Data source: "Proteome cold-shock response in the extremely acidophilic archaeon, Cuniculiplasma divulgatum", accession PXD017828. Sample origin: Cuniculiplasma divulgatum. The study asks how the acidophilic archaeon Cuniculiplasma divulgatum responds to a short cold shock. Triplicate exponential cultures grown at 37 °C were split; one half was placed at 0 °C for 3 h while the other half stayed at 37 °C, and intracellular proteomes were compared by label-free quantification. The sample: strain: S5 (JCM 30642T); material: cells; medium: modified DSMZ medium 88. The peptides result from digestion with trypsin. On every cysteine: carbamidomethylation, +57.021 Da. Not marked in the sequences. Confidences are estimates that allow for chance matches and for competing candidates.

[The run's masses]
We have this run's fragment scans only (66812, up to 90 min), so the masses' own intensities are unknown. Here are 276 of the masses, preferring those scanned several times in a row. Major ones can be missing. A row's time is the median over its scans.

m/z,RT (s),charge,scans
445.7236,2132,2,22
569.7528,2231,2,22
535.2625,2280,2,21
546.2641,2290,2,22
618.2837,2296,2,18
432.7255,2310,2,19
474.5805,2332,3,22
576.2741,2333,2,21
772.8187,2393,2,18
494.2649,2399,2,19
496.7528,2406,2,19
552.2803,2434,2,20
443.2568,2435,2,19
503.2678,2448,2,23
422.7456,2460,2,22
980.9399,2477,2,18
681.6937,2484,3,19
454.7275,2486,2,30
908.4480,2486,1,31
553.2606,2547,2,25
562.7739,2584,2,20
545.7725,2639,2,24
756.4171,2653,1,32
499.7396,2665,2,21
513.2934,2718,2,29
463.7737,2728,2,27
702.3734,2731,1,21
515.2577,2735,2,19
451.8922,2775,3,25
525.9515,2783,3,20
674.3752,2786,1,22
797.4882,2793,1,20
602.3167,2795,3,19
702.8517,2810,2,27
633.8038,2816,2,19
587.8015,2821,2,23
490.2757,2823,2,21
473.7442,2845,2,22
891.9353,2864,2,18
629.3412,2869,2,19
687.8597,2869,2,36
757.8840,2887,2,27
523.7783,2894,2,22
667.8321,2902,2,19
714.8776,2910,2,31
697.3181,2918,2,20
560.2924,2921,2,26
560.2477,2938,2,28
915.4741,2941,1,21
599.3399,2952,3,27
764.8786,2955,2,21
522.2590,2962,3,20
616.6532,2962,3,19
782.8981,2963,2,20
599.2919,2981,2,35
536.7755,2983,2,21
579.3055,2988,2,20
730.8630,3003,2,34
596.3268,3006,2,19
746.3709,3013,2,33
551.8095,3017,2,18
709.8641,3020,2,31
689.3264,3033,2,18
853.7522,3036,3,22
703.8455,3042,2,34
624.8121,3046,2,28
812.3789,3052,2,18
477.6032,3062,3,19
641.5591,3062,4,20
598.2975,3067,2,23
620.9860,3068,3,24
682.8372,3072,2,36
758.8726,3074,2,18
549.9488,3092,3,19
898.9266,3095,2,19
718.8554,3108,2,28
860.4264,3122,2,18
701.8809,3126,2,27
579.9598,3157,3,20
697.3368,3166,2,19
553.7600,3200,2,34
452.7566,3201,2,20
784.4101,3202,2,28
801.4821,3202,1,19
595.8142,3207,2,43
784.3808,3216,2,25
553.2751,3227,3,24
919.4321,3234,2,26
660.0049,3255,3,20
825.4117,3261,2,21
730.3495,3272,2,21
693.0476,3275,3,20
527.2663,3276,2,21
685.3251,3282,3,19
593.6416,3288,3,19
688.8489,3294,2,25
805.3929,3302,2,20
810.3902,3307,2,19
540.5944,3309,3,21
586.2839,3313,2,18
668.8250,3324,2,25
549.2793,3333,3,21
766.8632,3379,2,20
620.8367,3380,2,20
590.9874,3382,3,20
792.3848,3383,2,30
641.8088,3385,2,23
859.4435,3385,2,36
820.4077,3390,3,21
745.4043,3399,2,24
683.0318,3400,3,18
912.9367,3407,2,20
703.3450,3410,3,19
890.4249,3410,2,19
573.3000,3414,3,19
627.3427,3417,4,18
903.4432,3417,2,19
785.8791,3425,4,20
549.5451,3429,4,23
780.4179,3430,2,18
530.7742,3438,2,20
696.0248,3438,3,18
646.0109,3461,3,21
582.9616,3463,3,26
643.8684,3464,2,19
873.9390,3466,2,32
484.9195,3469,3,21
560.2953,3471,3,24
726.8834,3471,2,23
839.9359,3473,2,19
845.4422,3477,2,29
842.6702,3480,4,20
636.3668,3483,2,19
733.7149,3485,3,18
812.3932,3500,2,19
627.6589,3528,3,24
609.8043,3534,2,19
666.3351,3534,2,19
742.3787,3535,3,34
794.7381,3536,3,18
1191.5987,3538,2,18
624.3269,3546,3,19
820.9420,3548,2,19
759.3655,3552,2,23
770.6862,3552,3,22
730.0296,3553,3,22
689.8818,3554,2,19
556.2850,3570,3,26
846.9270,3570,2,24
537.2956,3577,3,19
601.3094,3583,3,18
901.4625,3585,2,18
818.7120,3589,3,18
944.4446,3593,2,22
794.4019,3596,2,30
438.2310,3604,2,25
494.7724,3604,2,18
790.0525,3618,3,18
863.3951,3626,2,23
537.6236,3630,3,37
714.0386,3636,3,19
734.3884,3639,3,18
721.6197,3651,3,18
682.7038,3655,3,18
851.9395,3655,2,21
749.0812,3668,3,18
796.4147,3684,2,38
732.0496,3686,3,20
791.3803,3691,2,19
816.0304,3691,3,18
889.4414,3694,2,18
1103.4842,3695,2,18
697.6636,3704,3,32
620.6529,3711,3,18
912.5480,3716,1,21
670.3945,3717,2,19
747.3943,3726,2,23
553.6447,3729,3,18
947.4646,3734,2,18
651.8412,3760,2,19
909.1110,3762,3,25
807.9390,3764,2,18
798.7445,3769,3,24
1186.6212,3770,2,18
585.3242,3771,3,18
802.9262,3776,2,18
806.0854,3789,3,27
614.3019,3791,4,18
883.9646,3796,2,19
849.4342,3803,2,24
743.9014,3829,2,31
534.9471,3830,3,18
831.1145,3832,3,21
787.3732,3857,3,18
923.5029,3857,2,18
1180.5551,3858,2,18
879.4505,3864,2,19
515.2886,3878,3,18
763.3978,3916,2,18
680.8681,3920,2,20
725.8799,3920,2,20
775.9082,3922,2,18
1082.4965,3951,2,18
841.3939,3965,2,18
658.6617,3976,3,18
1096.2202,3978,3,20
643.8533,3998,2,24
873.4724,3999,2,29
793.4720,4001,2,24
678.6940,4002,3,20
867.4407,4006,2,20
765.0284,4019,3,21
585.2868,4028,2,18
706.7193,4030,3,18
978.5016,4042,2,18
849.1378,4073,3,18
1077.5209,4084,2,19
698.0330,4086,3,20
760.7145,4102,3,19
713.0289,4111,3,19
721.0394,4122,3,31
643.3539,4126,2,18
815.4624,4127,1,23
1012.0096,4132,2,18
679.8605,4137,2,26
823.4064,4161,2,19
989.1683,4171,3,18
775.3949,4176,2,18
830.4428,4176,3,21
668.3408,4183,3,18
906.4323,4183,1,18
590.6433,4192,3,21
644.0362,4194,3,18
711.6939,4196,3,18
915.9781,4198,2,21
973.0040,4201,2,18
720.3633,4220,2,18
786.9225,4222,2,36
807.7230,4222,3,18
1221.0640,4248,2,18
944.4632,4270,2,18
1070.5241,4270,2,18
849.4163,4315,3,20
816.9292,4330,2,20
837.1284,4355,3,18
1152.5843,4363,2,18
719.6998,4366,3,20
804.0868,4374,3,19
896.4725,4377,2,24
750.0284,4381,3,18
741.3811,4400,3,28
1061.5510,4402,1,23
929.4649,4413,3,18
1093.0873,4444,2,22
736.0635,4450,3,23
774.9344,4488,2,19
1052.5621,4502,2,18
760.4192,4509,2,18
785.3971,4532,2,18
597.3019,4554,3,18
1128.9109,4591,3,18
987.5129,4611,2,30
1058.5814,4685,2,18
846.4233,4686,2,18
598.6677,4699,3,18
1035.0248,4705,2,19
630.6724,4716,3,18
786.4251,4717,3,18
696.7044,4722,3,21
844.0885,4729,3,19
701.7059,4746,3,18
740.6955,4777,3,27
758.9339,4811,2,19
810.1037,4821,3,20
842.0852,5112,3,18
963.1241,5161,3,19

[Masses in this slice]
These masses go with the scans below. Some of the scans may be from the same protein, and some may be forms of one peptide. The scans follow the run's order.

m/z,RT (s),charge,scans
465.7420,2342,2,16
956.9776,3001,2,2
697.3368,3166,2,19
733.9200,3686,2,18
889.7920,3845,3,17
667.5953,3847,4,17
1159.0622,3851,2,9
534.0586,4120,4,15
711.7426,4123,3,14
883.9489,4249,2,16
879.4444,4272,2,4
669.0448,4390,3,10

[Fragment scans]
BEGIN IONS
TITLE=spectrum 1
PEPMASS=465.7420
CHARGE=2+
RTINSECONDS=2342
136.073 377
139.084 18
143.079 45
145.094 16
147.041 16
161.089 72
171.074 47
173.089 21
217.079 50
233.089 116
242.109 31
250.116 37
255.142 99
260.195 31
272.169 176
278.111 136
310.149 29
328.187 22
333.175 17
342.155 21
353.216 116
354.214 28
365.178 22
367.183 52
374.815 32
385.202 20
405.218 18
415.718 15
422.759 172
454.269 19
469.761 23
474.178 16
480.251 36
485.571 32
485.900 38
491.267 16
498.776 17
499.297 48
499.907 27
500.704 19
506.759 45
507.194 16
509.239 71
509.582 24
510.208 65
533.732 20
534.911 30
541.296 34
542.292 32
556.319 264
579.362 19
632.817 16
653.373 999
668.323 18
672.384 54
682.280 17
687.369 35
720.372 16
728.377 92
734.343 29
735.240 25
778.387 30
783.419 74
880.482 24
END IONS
Possible peptides:
* YNPGNIPR: confident, 99%
Fragment annotation: imm. Y = 136.073, a2 = 250.116, y2-NH3 = 255.142, y2 = 272.169, b2 = 278.111, y4 = 499.297, y5 = 556.319, y6 = 653.373

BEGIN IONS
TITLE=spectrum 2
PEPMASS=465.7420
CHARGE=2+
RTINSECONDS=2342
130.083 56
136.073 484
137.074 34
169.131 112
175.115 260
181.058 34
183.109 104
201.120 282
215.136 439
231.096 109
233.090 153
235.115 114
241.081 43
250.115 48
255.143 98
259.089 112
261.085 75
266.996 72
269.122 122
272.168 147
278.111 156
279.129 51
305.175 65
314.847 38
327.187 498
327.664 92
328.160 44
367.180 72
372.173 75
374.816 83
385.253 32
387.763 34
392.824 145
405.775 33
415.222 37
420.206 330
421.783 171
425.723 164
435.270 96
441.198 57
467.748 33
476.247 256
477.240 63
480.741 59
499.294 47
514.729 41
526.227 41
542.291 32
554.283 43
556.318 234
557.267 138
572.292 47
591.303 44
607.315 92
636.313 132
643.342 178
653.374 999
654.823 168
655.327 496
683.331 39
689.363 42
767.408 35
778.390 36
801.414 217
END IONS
Same precursor as scan 1 and at about the same time. Recurring here: that scan's b2, y2, y4, y5 and y6.
Possible peptides:
* YNPGNIPR: confident, 99%
Fragment annotation: imm. Y = 136.073, imm. Y M+1 = 137.074, y1 = 175.115, a2 = 250.115, y2-NH3 = 255.143, b2-NH3 = 261.085, int(NPG) = 269.122, y2 = 272.168, b2 = 278.111, y6 2+ = 327.187, y3 = 385.253, y4 = 499.294, y5 = 556.318, y6 = 653.374, y7 = 767.408

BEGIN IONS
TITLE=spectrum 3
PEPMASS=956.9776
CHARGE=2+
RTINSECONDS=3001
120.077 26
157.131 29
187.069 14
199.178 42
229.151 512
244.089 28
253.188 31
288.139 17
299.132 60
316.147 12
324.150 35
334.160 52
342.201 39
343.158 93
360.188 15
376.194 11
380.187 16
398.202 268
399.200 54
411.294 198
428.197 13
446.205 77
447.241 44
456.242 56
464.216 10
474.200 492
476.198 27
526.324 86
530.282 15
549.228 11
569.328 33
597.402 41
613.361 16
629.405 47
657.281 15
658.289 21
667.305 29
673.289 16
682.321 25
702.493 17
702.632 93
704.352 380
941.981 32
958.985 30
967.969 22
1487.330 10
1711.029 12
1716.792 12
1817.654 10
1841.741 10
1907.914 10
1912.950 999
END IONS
Possible peptides:
* GADVLIHETTTDSSLEPK: possible, 60%
Fragment annotation: b3 = 244.089, b4 = 343.158, b5 = 456.242, b6 = 569.328, p = 1912.950

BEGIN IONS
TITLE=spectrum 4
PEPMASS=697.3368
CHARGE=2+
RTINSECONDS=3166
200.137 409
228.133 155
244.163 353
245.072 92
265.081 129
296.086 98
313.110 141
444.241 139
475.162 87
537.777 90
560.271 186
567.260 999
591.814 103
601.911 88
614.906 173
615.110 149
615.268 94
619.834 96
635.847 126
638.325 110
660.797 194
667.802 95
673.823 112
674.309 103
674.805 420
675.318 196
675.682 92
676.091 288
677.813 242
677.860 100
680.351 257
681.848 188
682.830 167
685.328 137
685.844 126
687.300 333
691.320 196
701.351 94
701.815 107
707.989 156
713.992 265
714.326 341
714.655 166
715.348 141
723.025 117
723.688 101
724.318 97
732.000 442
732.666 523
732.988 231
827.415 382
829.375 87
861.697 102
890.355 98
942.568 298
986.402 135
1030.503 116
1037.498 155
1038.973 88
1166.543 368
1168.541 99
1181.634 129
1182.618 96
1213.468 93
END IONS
Possible peptides:
* NIEEEVIPYCK: confident, 99%
Fragment annotation: a2 = 200.137, b2 = 228.133, y4 = 567.260, b5 = 615.268, y5 = 680.351, b6 = 714.326, b7 = 827.415, y8 = 1037.498, y9 = 1166.543

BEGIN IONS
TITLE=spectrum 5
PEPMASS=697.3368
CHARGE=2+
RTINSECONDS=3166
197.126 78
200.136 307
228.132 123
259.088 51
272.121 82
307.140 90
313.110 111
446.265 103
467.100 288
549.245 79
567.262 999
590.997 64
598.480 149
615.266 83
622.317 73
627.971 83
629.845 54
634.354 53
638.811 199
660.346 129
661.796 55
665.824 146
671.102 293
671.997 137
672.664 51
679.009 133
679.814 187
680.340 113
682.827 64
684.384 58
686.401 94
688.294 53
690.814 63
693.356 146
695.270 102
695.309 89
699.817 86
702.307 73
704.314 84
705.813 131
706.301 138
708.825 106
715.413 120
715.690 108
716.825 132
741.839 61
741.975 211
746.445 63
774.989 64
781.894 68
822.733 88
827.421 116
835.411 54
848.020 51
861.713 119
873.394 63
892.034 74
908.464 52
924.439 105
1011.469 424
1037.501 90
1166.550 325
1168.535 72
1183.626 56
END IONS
The same precursor as scan 4 and at about the same time. Recurring here: scan 4's b2, b5, b7, y4, y5, y8 and y9.
Possible peptides:
* NIEEEVIPYCK: confident, 99%
Fragment annotation: a2 = 200.136, b2 = 228.132, y2 = 307.140, y4 = 567.262, b5 = 615.266, y5 = 680.340, b7 = 827.421, y7 = 908.464, y8 = 1037.501, y9 = 1166.550

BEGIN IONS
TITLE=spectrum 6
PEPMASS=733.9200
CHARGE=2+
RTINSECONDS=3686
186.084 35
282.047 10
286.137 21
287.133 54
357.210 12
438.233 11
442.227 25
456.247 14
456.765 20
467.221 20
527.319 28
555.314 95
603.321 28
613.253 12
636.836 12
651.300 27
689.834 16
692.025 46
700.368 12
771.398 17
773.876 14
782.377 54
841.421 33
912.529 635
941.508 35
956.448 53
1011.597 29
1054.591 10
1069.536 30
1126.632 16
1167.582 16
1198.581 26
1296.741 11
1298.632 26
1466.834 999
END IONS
Possible peptides:
* GILGDVPIVSNQVR: probable, 90%
Fragment annotation: b5-H2O = 438.233, b5 = 456.247, y8 2+ = 456.765, a6 = 527.319, b6 = 555.314, y5 = 603.321, y8 = 912.529, y9 = 1011.597, y10 = 1126.632, y12 = 1296.741, p = 1466.834

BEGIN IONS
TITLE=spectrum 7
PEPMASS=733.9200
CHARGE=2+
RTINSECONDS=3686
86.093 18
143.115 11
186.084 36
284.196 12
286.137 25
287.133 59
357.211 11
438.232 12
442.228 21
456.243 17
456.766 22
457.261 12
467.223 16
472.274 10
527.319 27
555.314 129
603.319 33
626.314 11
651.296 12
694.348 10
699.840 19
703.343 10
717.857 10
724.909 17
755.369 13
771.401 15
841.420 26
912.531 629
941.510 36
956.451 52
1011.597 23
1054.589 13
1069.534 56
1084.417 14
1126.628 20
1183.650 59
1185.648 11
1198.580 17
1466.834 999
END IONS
Same precursor as scan 6 and at about the same time. The peaks in common include that scan's b5, b6, y5, y8, y8 2+, y9 and y10.
Possible peptides:
* GILGDVPIVSNQVR: probable, 90%
Fragment annotation: b3 = 284.196, int(LGD) = 286.137, b5-H2O = 438.232, b5 = 456.243, y8 2+ = 456.766, a6 = 527.319, b6 = 555.314, y5 = 603.319, p-H2O 2+ = 724.909, y8 = 912.531, y9 = 1011.597, y10 = 1126.628, y11 = 1183.650, p = 1466.834

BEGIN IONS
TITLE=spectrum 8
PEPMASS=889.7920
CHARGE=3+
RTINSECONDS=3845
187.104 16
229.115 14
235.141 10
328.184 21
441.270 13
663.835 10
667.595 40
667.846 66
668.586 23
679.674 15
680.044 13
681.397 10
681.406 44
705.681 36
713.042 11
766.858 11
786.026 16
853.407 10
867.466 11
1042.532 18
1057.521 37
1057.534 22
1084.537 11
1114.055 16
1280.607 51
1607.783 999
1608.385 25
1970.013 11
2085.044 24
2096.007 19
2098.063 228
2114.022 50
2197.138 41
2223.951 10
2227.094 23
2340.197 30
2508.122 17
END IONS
Possible peptides:
* DVIIIPGTHTDTLDHASSLLNYGSK: possible, 60%
Fragment annotation: b3 = 328.184, b4 = 441.270, y20 2+ = 1057.521, y21 2+ = 1114.055, y20-H2O = 2096.007, y20 = 2114.022, b21-NH3 = 2197.138, y21 = 2227.094, y22 = 2340.197

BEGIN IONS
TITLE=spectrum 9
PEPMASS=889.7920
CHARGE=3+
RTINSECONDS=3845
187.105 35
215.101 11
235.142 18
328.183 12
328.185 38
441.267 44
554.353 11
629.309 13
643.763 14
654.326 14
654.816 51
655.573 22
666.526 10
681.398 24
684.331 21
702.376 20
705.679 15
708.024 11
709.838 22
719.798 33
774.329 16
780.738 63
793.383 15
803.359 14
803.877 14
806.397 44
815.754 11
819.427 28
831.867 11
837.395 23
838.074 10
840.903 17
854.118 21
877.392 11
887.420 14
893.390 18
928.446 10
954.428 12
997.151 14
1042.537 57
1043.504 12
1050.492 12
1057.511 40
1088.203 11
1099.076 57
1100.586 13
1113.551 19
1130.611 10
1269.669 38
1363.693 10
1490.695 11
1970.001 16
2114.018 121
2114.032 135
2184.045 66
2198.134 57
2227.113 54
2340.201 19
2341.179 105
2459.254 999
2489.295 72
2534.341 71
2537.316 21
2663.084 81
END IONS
Possible peptides:
* DVIIIPGTHTDTLDHASSLLNYGSK: possible, 60%
Fragment annotation: a2 = 187.105, b2 = 215.101, b3 = 328.185, b4 = 441.267, b5 = 554.353, b18-H2O 2+ = 928.446, y20 2+ = 1057.511, b21-NH3 2+ = 1099.076, y20 = 2114.018, y21 = 2227.113, y22 = 2340.201, y24-H2O = 2534.341

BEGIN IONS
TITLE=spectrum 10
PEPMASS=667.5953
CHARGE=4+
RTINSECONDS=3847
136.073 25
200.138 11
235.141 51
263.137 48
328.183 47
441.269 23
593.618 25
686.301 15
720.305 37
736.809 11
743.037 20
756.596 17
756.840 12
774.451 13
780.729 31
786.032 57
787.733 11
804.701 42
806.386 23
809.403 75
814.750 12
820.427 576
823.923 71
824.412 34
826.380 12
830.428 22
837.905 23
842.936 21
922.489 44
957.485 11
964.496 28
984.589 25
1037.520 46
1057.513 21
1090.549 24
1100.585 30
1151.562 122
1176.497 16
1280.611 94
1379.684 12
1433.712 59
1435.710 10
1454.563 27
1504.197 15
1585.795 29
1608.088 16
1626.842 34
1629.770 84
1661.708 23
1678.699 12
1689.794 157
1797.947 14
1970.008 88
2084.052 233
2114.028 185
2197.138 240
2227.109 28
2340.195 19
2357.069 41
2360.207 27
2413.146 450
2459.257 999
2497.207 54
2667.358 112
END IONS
Possible peptides:
* DVIIIPGTHTDTLDHASSLLNYGSK: possible, 60%
Fragment annotation: imm. Y = 136.073, b3 = 328.183, b4 = 441.269, y21 3+ = 743.037, y22 3+ = 780.729, y20 2+ = 1057.513, y20 = 2114.028, b21-NH3 = 2197.138, y21 = 2227.109, y22 = 2340.195, b22-NH3 = 2360.207, p = 2667.358

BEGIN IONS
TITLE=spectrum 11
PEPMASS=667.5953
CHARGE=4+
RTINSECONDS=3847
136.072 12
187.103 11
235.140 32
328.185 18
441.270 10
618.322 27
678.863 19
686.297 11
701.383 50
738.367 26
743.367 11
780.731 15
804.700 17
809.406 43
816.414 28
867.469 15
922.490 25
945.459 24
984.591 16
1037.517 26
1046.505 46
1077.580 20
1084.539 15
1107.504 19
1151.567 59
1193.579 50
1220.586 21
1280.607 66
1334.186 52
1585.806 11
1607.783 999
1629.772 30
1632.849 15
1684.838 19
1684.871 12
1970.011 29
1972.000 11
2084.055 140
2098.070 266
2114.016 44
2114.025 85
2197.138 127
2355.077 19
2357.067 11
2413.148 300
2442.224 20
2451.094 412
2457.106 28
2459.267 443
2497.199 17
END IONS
Possible peptides:
* DVIIIPGTHTDTLDHASSLLNYGSK: possible, 60%
Fragment annotation: b3 = 328.185, b4 = 441.270, y22 3+ = 780.731, p 2+ = 1334.186, y20 = 2114.016, b21-NH3 = 2197.138

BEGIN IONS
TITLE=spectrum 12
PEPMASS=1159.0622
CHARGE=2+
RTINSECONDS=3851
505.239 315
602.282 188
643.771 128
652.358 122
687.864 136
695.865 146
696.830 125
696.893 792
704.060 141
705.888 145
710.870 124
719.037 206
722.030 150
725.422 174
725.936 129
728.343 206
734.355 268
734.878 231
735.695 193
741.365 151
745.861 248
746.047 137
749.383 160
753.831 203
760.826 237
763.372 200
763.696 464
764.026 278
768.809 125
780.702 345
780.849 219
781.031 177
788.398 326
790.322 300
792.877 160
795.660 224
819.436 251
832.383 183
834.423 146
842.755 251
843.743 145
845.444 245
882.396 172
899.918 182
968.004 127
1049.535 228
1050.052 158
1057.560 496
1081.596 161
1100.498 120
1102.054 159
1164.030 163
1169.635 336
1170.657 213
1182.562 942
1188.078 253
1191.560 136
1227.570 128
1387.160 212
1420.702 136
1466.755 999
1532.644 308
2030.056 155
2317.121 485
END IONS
Possible peptides:
* GGLDSAIYITTAQEYDGSLSGAK: possible, 60%
Fragment annotation: y8 = 734.355, y21 2+ = 1102.054, b14 = 1420.702, p = 2317.121

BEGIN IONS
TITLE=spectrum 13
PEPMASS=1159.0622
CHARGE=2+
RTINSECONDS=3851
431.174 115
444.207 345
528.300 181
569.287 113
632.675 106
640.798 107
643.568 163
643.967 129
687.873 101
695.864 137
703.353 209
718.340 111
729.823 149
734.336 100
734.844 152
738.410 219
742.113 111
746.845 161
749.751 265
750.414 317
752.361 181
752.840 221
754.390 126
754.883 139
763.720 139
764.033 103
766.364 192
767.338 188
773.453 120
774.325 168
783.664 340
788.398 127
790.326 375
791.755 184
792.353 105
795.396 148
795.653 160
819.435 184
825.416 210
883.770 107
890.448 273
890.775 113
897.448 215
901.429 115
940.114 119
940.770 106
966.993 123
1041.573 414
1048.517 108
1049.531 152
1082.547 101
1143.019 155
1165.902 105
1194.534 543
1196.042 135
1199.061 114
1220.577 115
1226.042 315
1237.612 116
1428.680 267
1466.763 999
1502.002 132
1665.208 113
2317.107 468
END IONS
Possible peptides:
* GGLDSAIYITTAQEYDGSLSGAK: possible, 60%
Fragment annotation: b9 = 890.448, y9 = 897.448, p = 2317.107

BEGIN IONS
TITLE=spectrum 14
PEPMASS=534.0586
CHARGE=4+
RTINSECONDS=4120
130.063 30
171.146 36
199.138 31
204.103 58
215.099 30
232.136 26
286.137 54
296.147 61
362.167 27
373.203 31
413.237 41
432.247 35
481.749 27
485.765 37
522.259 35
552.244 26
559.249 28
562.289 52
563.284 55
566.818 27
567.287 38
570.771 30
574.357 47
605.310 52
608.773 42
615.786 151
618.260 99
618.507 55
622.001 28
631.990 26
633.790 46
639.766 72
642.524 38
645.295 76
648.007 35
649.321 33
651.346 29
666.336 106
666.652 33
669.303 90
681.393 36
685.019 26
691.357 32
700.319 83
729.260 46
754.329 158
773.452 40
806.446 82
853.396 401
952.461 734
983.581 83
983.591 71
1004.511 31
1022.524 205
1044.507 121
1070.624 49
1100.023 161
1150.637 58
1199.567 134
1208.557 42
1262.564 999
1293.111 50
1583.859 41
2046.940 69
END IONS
Possible peptides:
* KHNISIIAWSPLAQGVLTGK: possible, 60%
Fragment annotation: b10-H2O 2+ = 566.818, y6 = 574.357, y8 = 773.452, y10 = 983.591, y11 = 1070.624, b10 = 1150.637

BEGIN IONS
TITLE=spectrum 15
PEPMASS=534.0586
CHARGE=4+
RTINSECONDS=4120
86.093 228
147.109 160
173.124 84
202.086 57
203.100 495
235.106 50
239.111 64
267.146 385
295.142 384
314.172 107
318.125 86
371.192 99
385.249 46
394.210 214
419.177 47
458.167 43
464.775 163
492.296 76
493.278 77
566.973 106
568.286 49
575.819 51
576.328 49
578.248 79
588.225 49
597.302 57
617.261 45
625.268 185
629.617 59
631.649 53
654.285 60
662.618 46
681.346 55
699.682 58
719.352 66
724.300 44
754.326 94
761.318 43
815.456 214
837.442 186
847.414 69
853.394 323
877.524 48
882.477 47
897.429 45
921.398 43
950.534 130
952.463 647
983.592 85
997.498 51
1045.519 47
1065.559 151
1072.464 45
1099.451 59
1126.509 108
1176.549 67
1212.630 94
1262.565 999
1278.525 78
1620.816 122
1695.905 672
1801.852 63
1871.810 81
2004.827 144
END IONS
Possible peptides:
* KHNISIIAWSPLAQGVLTGK: possible, 60%
Fragment annotation: y10 2+ = 492.296, b10 2+ = 575.819, b8 = 877.524, y10 = 983.592

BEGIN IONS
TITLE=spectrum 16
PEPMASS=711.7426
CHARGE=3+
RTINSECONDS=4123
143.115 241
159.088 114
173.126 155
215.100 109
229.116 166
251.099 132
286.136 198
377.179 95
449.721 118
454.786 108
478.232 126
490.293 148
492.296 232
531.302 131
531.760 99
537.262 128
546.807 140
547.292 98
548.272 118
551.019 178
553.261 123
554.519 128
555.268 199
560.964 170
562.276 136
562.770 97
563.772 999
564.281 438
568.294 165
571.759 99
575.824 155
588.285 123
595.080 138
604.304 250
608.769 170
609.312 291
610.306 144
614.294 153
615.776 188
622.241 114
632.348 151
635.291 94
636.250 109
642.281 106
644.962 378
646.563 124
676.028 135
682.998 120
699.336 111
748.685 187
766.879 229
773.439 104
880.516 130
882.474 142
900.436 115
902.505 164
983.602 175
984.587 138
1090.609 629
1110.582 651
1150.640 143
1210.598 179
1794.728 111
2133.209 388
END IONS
Possible peptides:
* KHNISIIAWSPLAQGVLTGK: possible, 60%
Fragment annotation: y10 2+ = 492.296, b10 2+ = 575.824, y8 = 773.439, y10 = 983.602, b10 = 1150.640

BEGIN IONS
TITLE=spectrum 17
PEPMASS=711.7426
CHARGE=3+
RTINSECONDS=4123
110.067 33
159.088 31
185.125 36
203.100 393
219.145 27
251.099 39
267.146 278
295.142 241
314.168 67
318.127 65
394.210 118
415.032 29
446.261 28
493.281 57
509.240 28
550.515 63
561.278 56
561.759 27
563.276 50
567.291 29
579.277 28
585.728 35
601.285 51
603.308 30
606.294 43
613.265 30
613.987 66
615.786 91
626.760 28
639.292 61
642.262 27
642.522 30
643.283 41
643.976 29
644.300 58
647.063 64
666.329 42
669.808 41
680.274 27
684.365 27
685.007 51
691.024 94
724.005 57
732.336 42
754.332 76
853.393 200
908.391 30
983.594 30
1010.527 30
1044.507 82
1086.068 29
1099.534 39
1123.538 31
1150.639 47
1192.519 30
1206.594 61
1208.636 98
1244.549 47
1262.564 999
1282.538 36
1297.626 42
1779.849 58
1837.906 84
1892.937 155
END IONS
Possible peptides:
* KHNISIIAWSPLAQGVLTGK: possible, 60%
Fragment annotation: b4 = 493.281, y10 = 983.594, b10 = 1150.639

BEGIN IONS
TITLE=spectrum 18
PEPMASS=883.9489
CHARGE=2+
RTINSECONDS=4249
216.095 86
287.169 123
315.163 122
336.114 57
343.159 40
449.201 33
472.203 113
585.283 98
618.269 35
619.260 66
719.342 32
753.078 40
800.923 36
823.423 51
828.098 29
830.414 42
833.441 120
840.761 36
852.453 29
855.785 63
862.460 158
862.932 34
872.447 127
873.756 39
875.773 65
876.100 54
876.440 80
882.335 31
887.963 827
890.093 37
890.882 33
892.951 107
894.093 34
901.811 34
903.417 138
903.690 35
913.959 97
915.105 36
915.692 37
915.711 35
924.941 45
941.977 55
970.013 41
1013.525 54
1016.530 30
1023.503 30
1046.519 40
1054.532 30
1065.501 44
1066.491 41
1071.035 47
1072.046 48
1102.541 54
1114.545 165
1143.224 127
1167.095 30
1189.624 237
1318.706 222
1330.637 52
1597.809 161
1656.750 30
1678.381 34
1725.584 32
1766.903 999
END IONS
Possible peptides:
* GYDIPVVGNIFSTQEK: probable, 90%
Fragment annotation: b3 = 336.114, b4 = 449.201, y7 = 852.453, y9 = 1023.503, y12 = 1318.706

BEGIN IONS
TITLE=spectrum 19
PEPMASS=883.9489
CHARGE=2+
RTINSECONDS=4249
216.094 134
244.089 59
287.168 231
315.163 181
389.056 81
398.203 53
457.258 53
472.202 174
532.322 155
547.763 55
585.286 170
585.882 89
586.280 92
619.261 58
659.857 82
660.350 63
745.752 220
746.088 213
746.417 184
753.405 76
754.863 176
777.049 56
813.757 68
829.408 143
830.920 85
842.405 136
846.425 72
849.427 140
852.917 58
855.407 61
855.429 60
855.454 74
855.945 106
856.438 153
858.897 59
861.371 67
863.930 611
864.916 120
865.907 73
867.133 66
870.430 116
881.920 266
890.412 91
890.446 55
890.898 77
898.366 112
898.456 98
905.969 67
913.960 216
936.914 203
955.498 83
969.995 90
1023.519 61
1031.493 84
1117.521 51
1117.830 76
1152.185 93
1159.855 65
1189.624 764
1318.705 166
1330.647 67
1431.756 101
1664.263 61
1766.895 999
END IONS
Possible peptides:
* GYDIPVVGNIFSTQEK: probable, 90%
Fragment annotation: y12 2+ = 659.857, y15-H2O 2+ = 846.425, y15 2+ = 855.429, y9 = 1023.519, y12 = 1318.705, y13 = 1431.756, p = 1766.895

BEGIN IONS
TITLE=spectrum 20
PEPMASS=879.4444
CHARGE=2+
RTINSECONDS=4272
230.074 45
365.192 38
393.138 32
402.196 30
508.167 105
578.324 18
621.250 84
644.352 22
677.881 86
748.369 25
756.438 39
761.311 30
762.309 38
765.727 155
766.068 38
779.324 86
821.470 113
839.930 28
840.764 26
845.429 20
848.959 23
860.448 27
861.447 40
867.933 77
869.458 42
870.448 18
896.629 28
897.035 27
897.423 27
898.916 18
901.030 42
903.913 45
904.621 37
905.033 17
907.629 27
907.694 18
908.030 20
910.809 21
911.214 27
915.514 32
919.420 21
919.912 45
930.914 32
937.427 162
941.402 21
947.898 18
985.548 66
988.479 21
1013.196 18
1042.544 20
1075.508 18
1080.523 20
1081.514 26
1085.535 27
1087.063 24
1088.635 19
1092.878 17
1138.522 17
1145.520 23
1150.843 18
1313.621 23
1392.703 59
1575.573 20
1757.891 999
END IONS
Possible peptides:
* NHIPIFVPGITDGSFGS: possible, 55%
Fragment annotation: b3 = 365.192, b12-NH3 2+ = 644.352, b7 = 821.470, p-H2O 2+ = 870.448, y10-H2O = 919.420, y10 = 937.427, b10 = 1088.635, p = 1757.891

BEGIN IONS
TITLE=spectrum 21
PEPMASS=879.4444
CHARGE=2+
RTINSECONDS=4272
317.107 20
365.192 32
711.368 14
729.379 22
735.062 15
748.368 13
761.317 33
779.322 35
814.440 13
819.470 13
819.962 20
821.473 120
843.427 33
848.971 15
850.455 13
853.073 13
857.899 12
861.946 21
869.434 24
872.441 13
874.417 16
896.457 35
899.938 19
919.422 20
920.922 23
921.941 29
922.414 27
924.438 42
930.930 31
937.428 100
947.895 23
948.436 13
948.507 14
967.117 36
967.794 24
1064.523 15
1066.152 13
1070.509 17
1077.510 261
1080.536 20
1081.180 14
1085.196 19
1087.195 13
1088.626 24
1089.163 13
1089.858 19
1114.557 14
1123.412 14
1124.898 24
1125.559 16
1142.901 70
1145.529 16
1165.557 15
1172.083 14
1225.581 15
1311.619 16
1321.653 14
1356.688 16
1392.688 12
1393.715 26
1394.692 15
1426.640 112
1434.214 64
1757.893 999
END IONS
Possible peptides:
* NHIPIFVPGITDGSFGS: possible, 60%
Fragment annotation: b3 = 365.192, b7 = 821.473, y10-H2O = 919.422, y10 = 937.428, b10 = 1088.626, y12-H2O = 1165.557, y14 = 1393.715, p = 1757.893

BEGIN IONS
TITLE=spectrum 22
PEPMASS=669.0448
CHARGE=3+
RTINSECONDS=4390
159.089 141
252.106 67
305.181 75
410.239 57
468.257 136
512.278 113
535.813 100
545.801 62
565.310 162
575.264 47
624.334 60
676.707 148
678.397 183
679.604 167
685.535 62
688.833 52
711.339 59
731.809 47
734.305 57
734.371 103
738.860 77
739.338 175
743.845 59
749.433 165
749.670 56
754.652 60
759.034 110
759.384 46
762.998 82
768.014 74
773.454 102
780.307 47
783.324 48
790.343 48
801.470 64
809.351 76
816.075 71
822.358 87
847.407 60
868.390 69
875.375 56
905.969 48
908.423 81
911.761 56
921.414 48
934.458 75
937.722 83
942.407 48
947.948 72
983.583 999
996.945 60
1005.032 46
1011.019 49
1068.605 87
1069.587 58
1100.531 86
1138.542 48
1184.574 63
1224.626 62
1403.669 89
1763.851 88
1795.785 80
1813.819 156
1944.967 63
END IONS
Possible peptides:
* HNISIIAWSPLAQGVLTGK: probable, 90%
Fragment annotation: imm. W = 159.089, b2 = 252.106, y3 = 305.181, int(PLAQ) = 410.239, b8 2+ = 468.257, y11 2+ = 535.813, b5 = 565.310, b6 = 678.397, b7 = 749.433, y8 = 773.454, y10 = 983.583

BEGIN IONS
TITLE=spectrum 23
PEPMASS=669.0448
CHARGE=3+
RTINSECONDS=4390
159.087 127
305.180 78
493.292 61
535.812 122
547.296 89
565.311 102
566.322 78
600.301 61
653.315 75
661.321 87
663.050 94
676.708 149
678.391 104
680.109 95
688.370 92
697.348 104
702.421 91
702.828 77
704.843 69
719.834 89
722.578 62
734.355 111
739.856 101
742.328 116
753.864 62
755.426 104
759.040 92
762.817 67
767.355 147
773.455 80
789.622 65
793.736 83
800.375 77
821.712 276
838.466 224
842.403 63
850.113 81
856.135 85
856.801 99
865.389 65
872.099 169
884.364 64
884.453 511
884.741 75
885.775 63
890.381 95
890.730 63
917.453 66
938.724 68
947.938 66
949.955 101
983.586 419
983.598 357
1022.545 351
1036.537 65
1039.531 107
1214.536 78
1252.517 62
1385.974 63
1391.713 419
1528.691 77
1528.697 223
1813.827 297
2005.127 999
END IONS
The same precursor as scan 22 and at about the same time. The peaks in common include that scan's b5, b6, y3, y8, y10 and y11 2+.
Possible peptides:
* HNISIIAWSPLAQGVLTGK: probable, 90%
Fragment annotation: y3 = 305.180, y11 2+ = 535.812, b5-H2O = 547.296, b5 = 565.311, p-H2O 3+ = 663.050, b6 = 678.391, y7 = 702.421, y8-H2O = 755.426, y8 = 773.455, y10 = 983.586, b9 = 1022.545, p = 2005.127

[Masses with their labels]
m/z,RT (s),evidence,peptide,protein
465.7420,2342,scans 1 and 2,YNPGNIPR,Aldo/keto reductase family oxidoreductase (A0A1N5WT97)
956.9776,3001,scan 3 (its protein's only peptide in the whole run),GADVLIHETTTDSSLEPK (uncertain),"rnz, if the peptide is right (rests on one peptide)"
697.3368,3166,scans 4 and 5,NIEEEVIPYCK,Aldo/keto reductase family oxidoreductase (A0A1N5WT97)
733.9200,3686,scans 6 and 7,GILGDVPIVSNQVR,Aldo/keto reductase family oxidoreductase (A0A1N5WT97)
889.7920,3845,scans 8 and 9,DVIIIPGTHTDTLDHASSLLNYGSK (uncertain),"Anhydromevalonate phosphate decarboxylase (A0A1N5TKW7), if the peptide is right"
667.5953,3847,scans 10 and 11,DVIIIPGTHTDTLDHASSLLNYGSK (uncertain),"Anhydromevalonate phosphate decarboxylase (A0A1N5TKW7), if the peptide is right"
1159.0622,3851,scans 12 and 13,GGLDSAIYITTAQEYDGSLSGAK (uncertain),"dys, if the peptide is right"
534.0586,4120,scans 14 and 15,KHNISIIAWSPLAQGVLTGK (uncertain),"Aldo/keto reductase family oxidoreductase (A0A1N5WT97), if the peptide is right"
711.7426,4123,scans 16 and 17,KHNISIIAWSPLAQGVLTGK (uncertain),"Aldo/keto reductase family oxidoreductase (A0A1N5WT97), if the peptide is right"
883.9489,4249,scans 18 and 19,GYDIPVVGNIFSTQEK,Anhydromevalonate phosphate decarboxylase (A0A1N5TKW7)
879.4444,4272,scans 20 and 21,NHIPIFVPGITDGSFGS (uncertain),"dys, if the peptide is right"
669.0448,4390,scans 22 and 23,HNISIIAWSPLAQGVLTGK,Aldo/keto reductase family oxidoreductase (A0A1N5WT97)

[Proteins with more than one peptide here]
- Scans 1, 2, 4, 5, 6, 7, 22 and 23: 4 peptides of Aldo/keto reductase family oxidoreductase (CSP5_1988, A0A1N5WT97). These scans cover residues 159-172, 179-189 and 191-217 of its 312 residues. Scans 14, 15, 16 and 17 may belong here too.